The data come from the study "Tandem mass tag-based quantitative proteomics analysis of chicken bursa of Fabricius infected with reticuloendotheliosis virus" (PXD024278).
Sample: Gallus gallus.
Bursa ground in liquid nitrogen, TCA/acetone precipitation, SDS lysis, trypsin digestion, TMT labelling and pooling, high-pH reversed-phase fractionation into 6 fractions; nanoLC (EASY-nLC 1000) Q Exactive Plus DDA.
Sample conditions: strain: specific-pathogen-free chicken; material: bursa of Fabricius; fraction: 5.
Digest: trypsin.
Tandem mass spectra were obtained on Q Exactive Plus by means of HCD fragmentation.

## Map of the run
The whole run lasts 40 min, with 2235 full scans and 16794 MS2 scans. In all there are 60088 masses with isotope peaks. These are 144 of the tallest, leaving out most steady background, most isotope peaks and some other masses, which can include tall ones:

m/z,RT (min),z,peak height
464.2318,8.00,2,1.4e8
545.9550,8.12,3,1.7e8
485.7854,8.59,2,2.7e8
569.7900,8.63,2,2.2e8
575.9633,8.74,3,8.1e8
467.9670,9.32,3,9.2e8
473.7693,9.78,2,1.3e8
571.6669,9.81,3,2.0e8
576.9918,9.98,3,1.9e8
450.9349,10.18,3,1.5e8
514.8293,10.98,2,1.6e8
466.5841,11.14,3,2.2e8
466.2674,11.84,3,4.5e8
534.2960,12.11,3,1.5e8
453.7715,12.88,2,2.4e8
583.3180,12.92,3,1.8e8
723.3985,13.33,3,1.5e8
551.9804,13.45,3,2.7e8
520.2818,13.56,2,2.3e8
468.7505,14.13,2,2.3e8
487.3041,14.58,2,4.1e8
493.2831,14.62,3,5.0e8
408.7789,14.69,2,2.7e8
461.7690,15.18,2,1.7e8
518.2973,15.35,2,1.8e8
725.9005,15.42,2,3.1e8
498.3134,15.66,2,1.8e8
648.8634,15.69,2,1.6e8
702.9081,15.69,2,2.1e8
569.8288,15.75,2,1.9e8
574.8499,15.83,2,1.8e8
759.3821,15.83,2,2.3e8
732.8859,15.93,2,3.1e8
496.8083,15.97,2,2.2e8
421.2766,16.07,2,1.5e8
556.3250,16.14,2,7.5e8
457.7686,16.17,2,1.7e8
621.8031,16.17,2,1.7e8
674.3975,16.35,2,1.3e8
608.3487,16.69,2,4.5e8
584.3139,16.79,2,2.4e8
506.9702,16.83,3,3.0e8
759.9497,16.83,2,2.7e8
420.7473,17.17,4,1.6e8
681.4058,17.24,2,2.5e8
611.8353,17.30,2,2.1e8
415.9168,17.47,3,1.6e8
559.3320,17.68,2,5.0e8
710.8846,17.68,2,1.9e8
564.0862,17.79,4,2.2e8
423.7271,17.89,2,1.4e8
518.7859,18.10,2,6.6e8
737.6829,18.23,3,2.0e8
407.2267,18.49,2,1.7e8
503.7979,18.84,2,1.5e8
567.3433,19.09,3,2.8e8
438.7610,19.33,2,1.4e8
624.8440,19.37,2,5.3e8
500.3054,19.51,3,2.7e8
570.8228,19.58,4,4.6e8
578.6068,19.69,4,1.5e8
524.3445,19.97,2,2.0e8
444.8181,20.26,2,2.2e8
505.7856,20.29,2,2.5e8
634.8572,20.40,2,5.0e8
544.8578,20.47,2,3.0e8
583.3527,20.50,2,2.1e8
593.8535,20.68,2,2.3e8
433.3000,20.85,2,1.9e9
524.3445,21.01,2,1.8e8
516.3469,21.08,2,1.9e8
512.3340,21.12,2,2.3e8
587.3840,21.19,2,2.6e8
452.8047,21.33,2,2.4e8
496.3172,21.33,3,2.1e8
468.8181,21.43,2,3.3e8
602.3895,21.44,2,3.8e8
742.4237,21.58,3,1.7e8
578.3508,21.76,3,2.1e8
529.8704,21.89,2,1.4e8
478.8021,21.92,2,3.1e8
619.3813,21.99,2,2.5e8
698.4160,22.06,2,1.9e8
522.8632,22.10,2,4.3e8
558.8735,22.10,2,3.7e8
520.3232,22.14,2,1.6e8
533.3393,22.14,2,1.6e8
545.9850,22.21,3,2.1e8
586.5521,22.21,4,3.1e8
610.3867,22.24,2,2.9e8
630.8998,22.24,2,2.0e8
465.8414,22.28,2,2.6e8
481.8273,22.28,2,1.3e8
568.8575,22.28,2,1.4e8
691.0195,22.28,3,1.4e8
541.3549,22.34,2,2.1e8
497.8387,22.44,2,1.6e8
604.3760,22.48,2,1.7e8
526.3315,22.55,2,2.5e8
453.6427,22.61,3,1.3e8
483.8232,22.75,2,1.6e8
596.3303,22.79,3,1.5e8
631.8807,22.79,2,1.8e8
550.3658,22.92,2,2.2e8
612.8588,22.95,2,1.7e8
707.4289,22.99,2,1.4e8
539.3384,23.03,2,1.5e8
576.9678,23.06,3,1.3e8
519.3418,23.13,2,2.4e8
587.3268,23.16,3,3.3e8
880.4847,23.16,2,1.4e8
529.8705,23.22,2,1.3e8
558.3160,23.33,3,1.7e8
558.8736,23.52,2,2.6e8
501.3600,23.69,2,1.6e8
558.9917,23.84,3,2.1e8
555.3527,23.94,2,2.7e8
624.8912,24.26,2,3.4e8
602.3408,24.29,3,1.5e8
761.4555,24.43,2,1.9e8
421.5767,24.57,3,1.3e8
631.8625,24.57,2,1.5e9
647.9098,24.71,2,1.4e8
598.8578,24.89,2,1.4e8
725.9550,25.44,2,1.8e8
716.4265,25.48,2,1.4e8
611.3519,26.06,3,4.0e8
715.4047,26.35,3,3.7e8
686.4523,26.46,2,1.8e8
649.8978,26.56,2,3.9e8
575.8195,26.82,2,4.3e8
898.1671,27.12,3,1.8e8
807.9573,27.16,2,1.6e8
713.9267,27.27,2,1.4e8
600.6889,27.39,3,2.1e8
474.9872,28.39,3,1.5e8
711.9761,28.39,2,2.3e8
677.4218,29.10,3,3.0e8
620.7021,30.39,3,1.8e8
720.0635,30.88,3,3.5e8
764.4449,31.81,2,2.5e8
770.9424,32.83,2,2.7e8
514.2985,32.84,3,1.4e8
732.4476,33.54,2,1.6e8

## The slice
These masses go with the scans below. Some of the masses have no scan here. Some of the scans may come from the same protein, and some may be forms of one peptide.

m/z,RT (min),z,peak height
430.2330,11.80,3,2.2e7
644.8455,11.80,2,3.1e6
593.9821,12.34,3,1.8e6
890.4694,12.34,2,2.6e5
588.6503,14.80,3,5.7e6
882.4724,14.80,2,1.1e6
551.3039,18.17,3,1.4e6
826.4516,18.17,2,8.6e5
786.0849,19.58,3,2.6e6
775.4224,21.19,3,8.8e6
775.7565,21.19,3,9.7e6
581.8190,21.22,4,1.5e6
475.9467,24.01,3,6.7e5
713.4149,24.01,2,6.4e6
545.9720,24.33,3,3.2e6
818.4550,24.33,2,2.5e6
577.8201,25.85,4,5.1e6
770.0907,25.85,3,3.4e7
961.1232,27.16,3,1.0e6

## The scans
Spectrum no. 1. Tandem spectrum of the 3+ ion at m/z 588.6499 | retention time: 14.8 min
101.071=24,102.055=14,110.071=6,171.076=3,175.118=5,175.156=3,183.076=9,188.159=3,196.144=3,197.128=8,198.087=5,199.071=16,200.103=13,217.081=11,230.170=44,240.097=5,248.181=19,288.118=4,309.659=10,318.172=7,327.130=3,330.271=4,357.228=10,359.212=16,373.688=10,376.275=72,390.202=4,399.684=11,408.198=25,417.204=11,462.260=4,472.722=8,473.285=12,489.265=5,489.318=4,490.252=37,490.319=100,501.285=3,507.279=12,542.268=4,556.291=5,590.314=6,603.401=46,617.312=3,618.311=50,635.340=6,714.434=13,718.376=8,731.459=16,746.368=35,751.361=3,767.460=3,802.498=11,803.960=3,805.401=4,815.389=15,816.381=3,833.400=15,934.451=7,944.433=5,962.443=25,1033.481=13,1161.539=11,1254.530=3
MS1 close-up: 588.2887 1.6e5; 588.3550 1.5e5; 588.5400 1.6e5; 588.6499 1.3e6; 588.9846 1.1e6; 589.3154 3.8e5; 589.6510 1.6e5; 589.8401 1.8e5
Call: [TMT6plex]-EMQQSEAQINK[TMT6plex]
Posterior probability: 0.99
Source protein: Probable ATP-dependent RNA helicase DDX27 (DDX27, A0A8V0YNF9)
Matched peaks: 490.319: y2; 376.275: y1; 618.311: b3; 603.401: y3; 230.170: intact tag; 490.252: b2; 746.368: b4; 962.443: b6; 101.071: imm. Q; 199.071: internal SE-H2O; 731.459: y4; 359.212: b1; 833.400: b5; 815.389: b5-H2O; 102.055: imm. E; 1033.481: b7; 714.434: y4-NH3; 200.103: internal AQ; 1161.539: b8; 802.498: y5; 217.081: internal SE; 718.376: a4; 934.451: a6; 590.314: a3; 944.433: b6-H2O; 462.260: a2; 805.401: a5; 288.118: internal SEA; 816.381: b5-NH3

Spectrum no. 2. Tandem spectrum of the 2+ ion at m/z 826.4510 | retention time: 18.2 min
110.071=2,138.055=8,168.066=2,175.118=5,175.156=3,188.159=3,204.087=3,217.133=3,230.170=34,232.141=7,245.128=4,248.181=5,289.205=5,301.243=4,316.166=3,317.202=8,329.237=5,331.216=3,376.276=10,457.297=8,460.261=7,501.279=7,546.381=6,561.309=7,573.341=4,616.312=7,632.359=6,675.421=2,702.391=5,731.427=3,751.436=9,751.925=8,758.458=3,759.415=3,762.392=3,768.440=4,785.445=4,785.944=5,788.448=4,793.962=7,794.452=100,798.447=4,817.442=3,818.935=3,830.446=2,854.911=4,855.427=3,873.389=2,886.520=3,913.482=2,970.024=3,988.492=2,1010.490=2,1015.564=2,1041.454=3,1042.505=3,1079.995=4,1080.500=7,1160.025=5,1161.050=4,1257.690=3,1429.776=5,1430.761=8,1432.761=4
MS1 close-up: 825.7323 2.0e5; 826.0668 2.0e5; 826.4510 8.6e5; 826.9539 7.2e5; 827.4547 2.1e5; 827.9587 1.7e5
Call: [TMT6plex]-TELEQM[Oxidation]EGLK[TMT6plex]
Posterior probability: 0.90
Source protein: RUN and FYVE domain-containing protein 1 (RUFY1, A0A8V0YJI6)
Matched peaks: 794.452: parent-CH4SO++; 230.170: intact tag; 376.276: y1; 460.261: b2; 546.381: y3; 702.391: b4; 573.341: b3; 817.442: parent-H2O++; 758.458: y5-CH4SO; 886.520: y6-CH4SO; 1257.690: y9-CH4SO; 331.216: b1; 830.446: b5; 675.421: y4; 1015.564: y7-CH4SO; 913.482: b6-CH4SO

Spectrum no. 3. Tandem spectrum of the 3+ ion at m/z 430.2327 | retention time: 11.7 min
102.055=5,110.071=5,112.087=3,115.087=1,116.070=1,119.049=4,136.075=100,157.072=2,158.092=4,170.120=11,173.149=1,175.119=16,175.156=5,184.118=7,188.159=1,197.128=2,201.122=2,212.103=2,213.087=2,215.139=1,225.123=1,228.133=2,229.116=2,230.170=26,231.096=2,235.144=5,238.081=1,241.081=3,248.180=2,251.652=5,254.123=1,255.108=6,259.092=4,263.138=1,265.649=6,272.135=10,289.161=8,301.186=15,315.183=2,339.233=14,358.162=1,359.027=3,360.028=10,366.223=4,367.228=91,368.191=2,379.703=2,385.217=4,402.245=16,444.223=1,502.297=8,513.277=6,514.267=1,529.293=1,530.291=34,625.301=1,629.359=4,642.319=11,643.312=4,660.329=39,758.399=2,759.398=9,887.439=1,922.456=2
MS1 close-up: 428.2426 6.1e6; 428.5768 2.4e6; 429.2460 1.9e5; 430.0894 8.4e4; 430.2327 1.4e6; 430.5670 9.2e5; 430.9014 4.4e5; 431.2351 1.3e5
Call: [TMT6plex]-HYVEELNR
Posterior probability: 0.99
Source protein: RUN and FYVE domain-containing protein 1 (RUFY1, A0A8V0YJI6)
Matched peaks: 136.075: imm. Y; 367.228: b1; 660.329: y5; 530.291: b2; 230.170: intact tag; 175.119: y1; 402.245: y3; 339.233: a1; 642.319: y5-H2O; 272.135: y2-NH3; 759.398: y6; 502.297: a2; 289.161: y2; 184.118: b1++; 265.649: b2++; 513.277: y4-H2O; 235.144: internal YV-CO; 102.055: imm. E; 110.071: imm. H; 158.092: y1-NH3; 259.092: internal EE; 629.359: b3; 385.217: y3-NH3; 112.087: imm. R-NH3; 241.081: internal EE-H2O; 229.116: internal VE; 201.122: internal VE-CO; 231.096: internal EE-CO; 758.399: b4; 315.183: b3++; 228.133: internal LN; 922.456: y7; 379.703: b4++; 263.138: internal YV; 887.439: b5; 358.162: internal VEE; 444.223: b5++

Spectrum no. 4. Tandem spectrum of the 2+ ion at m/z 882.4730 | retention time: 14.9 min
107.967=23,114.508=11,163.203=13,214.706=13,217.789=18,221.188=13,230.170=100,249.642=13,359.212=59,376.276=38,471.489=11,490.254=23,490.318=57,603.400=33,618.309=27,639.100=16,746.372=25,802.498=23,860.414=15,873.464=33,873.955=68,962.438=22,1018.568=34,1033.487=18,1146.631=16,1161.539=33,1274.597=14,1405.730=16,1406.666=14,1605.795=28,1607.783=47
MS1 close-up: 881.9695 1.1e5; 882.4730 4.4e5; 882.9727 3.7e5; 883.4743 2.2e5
The same neutral mass as scan 1, in a different charge state and at about the same time. Shared peaks include that scan's b4, b6, b7, b8, y1, y2, y3 and y5.
Call: [TMT6plex]-EMQQSEAQINK[TMT6plex]
Posterior probability: 0.99
Source protein: Probable ATP-dependent RNA helicase DDX27 (DDX27, A0A8V0YNF9)
Matched peaks: 230.170: intact tag; 873.955: parent-NH3++; 359.212: b1; 490.318: y2; 376.276: y1; 1018.568: y7; 603.400: y3; 1161.539: b8; 873.464: parent-H2O++; 618.309: b3; 746.372: b4; 802.498: y5; 490.254: b2; 962.438: b6; 1033.487: b7; 1146.631: y8; 1405.730: y10

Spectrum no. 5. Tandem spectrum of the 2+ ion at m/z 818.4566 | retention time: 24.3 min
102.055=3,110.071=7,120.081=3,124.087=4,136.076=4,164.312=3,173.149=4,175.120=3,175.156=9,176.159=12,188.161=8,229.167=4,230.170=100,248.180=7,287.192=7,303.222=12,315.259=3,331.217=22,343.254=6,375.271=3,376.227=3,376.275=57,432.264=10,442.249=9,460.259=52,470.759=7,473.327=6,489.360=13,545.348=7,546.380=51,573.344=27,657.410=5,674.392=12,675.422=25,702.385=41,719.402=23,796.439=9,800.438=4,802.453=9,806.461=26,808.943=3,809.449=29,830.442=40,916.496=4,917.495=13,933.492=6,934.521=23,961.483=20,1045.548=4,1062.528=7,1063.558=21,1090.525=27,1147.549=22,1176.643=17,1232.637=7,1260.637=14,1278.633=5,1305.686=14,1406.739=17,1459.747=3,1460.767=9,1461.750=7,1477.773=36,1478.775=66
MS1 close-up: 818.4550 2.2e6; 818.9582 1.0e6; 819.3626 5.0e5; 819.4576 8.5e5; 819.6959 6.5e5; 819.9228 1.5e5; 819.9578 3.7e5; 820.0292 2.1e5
Compared with scan 2, the neutral mass is about 15.99 Da lighter. Recurring here: that scan's b1, b2, b3, b4, b5, y1, y3 and y4.
Call: [TMT6plex]-TELEQMEGLK[TMT6plex]
Posterior probability: 0.99
Source protein: RUN and FYVE domain-containing protein 1 (RUFY1, A0A8V0YJI6)
Matched peaks: 230.170: intact tag; 376.275: y1; 460.259: b2; 546.380: y3; 702.385: b4; 830.442: b5; 809.449: parent-H2O++; 573.344: b3; 1090.525: b7; 806.461: y5; 675.422: y4; 934.521: y6; 331.217: b1; 1147.549: b8; 1063.558: y7; 961.483: b6; 1176.643: y8; 1305.686: y9; 1260.637: b9; 489.360: y2; 917.495: y6-NH3; 674.392: a4; 303.222: a1; 432.264: a2; 802.453: a5; 442.249: b2-H2O; 1232.637: a9; 1062.528: a7; 545.348: a3; 933.492: a6; 657.410: y4-H2O; 1045.548: y7-H2O; 102.055: imm. E

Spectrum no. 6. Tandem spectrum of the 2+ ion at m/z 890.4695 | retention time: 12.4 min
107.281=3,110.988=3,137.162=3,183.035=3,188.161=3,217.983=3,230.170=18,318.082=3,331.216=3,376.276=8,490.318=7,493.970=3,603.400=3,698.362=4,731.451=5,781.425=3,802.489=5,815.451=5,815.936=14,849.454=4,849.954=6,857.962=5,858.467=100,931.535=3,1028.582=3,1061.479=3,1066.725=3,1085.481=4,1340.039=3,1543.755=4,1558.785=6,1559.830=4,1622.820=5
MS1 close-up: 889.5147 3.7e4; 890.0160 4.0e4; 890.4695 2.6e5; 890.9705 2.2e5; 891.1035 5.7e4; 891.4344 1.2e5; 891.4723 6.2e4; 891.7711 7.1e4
Relative to scan 4, the neutral mass is about 15.99 Da heavier. Recurring here: that scan's y1, y2, y3 and y5.
Call: [TMT6plex]-EM[Oxidation]QQSEAQINK[TMT6plex]
Posterior probability: 0.90
Source protein: Probable ATP-dependent RNA helicase DDX27 (DDX27, A0A8V0YNF9)
Matched peaks: 858.467: parent-CH4SO++; 230.170: intact tag; 376.276: y1; 490.318: y2; 802.489: y5; 731.451: y4; 698.362: b4-CH4SO; 603.400: y3; 931.535: y6; 331.216: a1

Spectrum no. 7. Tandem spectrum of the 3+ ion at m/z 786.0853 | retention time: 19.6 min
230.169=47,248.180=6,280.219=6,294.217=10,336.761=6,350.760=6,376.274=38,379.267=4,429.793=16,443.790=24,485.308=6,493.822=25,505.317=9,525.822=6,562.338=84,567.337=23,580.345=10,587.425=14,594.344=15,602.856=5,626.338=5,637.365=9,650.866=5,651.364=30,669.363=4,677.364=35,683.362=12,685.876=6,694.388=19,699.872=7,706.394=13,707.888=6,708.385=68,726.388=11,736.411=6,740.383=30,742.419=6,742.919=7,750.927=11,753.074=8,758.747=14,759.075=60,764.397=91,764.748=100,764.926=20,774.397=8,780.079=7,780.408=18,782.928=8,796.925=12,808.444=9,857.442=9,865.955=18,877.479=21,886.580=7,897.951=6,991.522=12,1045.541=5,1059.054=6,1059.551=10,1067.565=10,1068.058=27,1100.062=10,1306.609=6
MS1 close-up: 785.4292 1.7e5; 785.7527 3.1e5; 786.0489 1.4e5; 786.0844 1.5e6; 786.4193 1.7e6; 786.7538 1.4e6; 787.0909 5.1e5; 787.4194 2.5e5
Call: [TMT6plex]-K[TMT6plex]LGEM[Oxidation]W[Dioxidation]NNLSDGEK[TMT6plex]
Posterior probability: 0.90
Source protein: High mobility group protein B3 (HMGB3, P40618)
Matched peaks: 764.748: parent-CH4SO+++; 764.397: y5; 562.338: y3; 230.169: intact tag; 376.274: y1; 677.364: y4; 740.383: b8++; 443.790: b4++; 877.479: y6; 780.408: parent-NH3+++; 587.425: b1; 991.522: y7; 796.925: b9++; 683.362: b7++; 294.217: b1++; 505.317: y2; 780.079: parent-H2O+++; 886.580: b4; 350.760: b2++; 1306.609: y9-NH3; 897.951: b11++; 626.338: b6++; 379.267: b3++

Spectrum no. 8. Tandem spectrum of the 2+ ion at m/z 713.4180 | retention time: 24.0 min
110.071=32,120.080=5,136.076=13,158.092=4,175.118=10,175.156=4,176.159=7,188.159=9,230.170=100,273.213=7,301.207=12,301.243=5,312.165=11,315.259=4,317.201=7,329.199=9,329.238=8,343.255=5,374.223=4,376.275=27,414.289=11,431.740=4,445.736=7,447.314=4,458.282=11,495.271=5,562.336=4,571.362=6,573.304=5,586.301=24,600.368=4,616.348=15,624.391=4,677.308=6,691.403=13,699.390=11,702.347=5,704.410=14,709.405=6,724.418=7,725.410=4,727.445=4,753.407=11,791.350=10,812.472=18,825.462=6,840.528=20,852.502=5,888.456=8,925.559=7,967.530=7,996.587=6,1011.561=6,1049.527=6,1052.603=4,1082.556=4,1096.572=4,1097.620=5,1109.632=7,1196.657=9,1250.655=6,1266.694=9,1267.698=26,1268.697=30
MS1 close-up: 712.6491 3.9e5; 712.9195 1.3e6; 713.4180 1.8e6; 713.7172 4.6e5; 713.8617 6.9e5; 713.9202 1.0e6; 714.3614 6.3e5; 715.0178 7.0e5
Call: [TMT6plex]-SGPDILIATPGR
Posterior probability: 0.99
Source protein: Probable ATP-dependent RNA helicase DDX27 (DDX27, A0A8V0YNF9)
Matched peaks: 230.170: intact tag; 586.301: b4; 840.528: y8; 812.472: b6; 704.410: parent-H2O++; 312.165: y3-NH3; 699.390: b5; 175.118: y1; 329.199: y3; 317.201: b1; 1109.632: y11; 925.559: b7; 996.587: b8; 1097.620: b9; 727.445: y7; 158.092: y1-NH3; 374.223: b2; 1052.603: y10

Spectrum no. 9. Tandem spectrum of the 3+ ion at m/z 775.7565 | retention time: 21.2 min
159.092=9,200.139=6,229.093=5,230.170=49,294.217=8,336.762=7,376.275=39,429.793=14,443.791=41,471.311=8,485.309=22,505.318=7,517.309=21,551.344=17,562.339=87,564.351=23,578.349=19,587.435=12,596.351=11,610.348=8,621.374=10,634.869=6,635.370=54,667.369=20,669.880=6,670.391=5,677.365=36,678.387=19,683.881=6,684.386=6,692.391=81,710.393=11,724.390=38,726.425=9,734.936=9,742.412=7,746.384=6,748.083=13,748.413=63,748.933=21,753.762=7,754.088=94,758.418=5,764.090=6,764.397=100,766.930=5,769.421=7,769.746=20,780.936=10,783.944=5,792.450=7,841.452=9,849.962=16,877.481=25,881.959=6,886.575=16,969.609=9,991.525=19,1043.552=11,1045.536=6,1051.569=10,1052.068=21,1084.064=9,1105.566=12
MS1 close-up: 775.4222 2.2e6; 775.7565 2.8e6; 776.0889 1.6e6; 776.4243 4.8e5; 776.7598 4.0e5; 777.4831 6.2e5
Call: [TMT6plex]-K[TMT6plex]LGEM[Oxidation]WNNLSDGEK[TMT6plex] at M+1
Posterior probability: 0.99
Source protein: High mobility group protein B3 (HMGB3, P40618)
Matched peaks: 764.397: y5; 754.088: parent-CH4SO+++; 562.339: y3; 230.170: intact tag; 443.791: b4++; 376.275: y1; 724.390: b8++; 677.365: y4; 877.481: y6; 517.309: b5++; 769.746: parent-NH3+++; 667.369: b7++; 991.525: y7; 886.575: b4; 1105.566: y8; 780.936: b9++; 159.092: imm. W; 969.609: b5-CH4SO; 610.348: b6++; 294.217: b1++; 769.421: parent-H2O+++; 505.318: y2; 746.384: y5-H2O; 881.959: b11++; 229.093: internal NN

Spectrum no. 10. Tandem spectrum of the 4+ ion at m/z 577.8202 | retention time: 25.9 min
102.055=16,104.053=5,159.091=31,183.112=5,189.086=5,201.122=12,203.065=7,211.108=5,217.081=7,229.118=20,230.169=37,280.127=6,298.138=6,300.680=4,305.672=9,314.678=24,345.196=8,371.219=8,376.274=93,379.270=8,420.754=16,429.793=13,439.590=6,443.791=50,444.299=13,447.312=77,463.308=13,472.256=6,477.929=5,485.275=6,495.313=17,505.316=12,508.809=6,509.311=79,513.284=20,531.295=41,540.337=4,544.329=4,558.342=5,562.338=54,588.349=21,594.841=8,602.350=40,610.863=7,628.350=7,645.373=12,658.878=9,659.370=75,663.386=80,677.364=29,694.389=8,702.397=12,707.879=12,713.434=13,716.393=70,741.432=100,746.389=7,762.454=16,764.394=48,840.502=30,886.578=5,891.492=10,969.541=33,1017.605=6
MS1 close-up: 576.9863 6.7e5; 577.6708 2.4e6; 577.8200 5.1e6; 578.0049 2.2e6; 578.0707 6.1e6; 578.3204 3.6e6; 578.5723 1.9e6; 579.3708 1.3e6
Compared with scan 7, the neutral mass is about 47.98 Da lighter. Shared peaks include that scan's b3++, b4, b4++, y1, y2, y3, y4 and y5. Shifted by that mass, divided by the ion's charge: that scan's b6++ to 602.350, b7++ to 659.370, b8++ to 716.393.
Call: [TMT6plex]-K[TMT6plex]LGEMWNNLSDGEK[TMT6plex]
Posterior probability: 0.99
Source protein: High mobility group protein B3 (HMGB3, P40618)
Matched peaks: 376.274: y1; 509.311: b5++; 659.370: b7++; 716.393: b8++; 562.338: y3; 443.791: b4++; 764.394: y5; 602.350: b6++; 230.169: intact tag; 159.091: imm. W; 677.364: y4; 102.055: imm. E; 707.879: b8-NH3++; 505.316: y2; 201.122: internal LS; 379.270: b3++; 746.389: y5-H2O; 203.065: internal SD; 1017.605: b5; 104.053: imm. M; 886.578: b4; 183.112: internal LS-H2O; 544.329: y3-H2O
Likely interfering peptide: [TMT6plex]-DVSPIVEVSEAK[TMT6plex], charge 3, m/z 577.67; its peaks: 447.312: y2; 531.295: b3; 628.350: b4; 663.386: y4; 741.432: b5; 762.454: y5; 840.502: b6; 891.492: y6; 969.541: b7

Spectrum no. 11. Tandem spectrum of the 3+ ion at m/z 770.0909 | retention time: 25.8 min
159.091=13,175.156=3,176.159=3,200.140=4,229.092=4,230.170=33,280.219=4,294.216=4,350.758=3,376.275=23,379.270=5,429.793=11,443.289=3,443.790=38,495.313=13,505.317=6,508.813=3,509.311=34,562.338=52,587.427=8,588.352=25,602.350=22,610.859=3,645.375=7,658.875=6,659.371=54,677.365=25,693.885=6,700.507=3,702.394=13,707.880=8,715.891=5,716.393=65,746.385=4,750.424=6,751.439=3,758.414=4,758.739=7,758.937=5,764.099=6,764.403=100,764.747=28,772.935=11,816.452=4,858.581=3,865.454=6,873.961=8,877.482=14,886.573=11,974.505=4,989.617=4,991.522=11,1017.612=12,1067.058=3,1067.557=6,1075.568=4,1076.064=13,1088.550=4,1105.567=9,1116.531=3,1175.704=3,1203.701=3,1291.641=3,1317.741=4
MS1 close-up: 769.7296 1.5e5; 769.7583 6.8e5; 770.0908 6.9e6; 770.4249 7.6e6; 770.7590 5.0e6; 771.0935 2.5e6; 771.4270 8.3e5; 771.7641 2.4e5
The same neutral mass as scan 10, in a different charge state and at about the same time. Shared peaks include scan 10's b6++, b7++, b8++, y1, y2, y3, y4 and y5.
Call: [TMT6plex]-K[TMT6plex]LGEMWNNLSDGEK[TMT6plex]
Posterior probability: 0.99
Source protein: High mobility group protein B3 (HMGB3, P40618)
Matched peaks: 764.403: y5; 716.393: b8++; 659.371: b7++; 562.338: y3; 443.790: b4++; 509.311: b5++; 230.170: intact tag; 677.365: y4; 376.275: y1; 602.350: b6++; 877.482: y6; 159.091: imm. W; 1017.612: b5; 886.573: b4; 772.935: b9++; 991.522: y7; 1105.567: y8; 587.427: b1; 707.880: b8-NH3++; 873.961: b11++; 865.454: b11-NH3++; 505.317: y2; 379.270: b3++; 1317.741: b7; 746.385: y5-H2O; 989.617: a5; 816.452: b10++; 294.216: b1++; 229.092: internal NN; 974.505: y7-NH3; 350.758: b2++; 1175.704: a6; 858.581: a4; 700.507: b2; 1203.701: b6; 1291.641: y9

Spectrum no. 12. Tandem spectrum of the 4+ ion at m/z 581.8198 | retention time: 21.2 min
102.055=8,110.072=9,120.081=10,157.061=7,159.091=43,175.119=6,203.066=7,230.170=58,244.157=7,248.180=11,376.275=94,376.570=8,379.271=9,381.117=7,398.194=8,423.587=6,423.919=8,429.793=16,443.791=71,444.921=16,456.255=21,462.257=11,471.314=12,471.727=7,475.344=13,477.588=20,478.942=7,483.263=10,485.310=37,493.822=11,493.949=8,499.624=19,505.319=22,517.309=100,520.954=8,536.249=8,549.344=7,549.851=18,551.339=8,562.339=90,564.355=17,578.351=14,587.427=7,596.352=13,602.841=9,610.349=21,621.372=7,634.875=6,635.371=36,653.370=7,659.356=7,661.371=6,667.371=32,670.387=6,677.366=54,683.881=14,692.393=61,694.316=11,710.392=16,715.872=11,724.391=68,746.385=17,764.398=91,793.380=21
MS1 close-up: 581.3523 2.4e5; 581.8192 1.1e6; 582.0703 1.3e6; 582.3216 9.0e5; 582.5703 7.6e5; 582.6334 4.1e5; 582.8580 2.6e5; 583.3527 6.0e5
Compared with scan 10, the neutral mass is about 16.00 Da heavier. Recurring here: scan 10's b3++, b4++, y1, y2, y3, y4 and y5. Moved by the same mass, divided by the ion's charge: scan 10's b5++ to 517.309, b6++ to 610.349, b7++ to 667.371, b8++ to 724.391.
Call: [TMT6plex]-K[TMT6plex]LGEM[Oxidation]WNNLSDGEK[TMT6plex]
Posterior probability: 0.99
Source protein: High mobility group protein B3 (HMGB3, P40618)
Matched peaks: 517.309: b5++; 376.275: y1; 764.398: y5; 562.339: y3; 443.791: b4++; 724.391: b8++; 230.170: intact tag; 677.366: y4; 159.091: imm. W; 667.371: b7++; 505.319: y2; 610.349: b6++; 746.385: y5-H2O; 715.872: b8-NH3++; 379.271: b3++; 102.055: imm. E; 244.157: y2-H2O++; 587.427: b1; 659.356: y4-H2O; 203.066: internal SD

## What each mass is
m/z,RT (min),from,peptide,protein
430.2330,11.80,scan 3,[TMT6plex]-HYVEELNR,RUFY1
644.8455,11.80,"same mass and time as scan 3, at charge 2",[TMT6plex]-HYVEELNR,RUFY1
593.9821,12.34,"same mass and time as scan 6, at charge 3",[TMT6plex]-EM[Oxidation]QQSEAQINK[TMT6plex],DDX27
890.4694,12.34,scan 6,[TMT6plex]-EM[Oxidation]QQSEAQINK[TMT6plex],DDX27
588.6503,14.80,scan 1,[TMT6plex]-EMQQSEAQINK[TMT6plex],DDX27
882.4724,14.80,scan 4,[TMT6plex]-EMQQSEAQINK[TMT6plex],DDX27
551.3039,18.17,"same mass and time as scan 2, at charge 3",[TMT6plex]-TELEQM[Oxidation]EGLK[TMT6plex],RUFY1
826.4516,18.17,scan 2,[TMT6plex]-TELEQM[Oxidation]EGLK[TMT6plex],RUFY1
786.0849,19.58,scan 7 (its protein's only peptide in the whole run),[TMT6plex]-K[TMT6plex]LGEM[Oxidation]W[Dioxidation]NNLSDGEK[TMT6plex],HMGB3 (rests on one peptide)
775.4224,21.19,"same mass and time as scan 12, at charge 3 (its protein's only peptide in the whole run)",[TMT6plex]-K[TMT6plex]LGEM[Oxidation]WNNLSDGEK[TMT6plex],HMGB3 (rests on one peptide)
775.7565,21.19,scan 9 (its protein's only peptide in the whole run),[TMT6plex]-K[TMT6plex]LGEM[Oxidation]WNNLSDGEK[TMT6plex] at M+1,HMGB3 (rests on one peptide)
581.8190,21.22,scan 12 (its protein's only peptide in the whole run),[TMT6plex]-K[TMT6plex]LGEM[Oxidation]WNNLSDGEK[TMT6plex],HMGB3 (rests on one peptide)
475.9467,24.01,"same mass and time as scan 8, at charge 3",[TMT6plex]-SGPDILIATPGR,DDX27
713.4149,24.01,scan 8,[TMT6plex]-SGPDILIATPGR,DDX27
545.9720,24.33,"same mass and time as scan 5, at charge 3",[TMT6plex]-TELEQMEGLK[TMT6plex],RUFY1
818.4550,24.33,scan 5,[TMT6plex]-TELEQMEGLK[TMT6plex],RUFY1
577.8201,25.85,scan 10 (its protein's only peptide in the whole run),[TMT6plex]-K[TMT6plex]LGEMWNNLSDGEK[TMT6plex],HMGB3 (rests on one peptide)
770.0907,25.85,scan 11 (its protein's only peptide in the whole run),[TMT6plex]-K[TMT6plex]LGEMWNNLSDGEK[TMT6plex],HMGB3 (rests on one peptide)
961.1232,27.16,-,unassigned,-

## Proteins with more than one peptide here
- Scans 1, 4, 6 and 8: 2 peptides of Probable ATP-dependent RNA helicase DDX27 (DDX27, A0A8V0YNF9). These scans cover residues 326-337 and 610-620 of its 784 residues.
- Scans 2, 3 and 5: 2 peptides of RUN and FYVE domain-containing protein 1 (RUFY1, A0A8V0YJI6). These scans cover residues 307-314 and 575-584 of its 706 residues.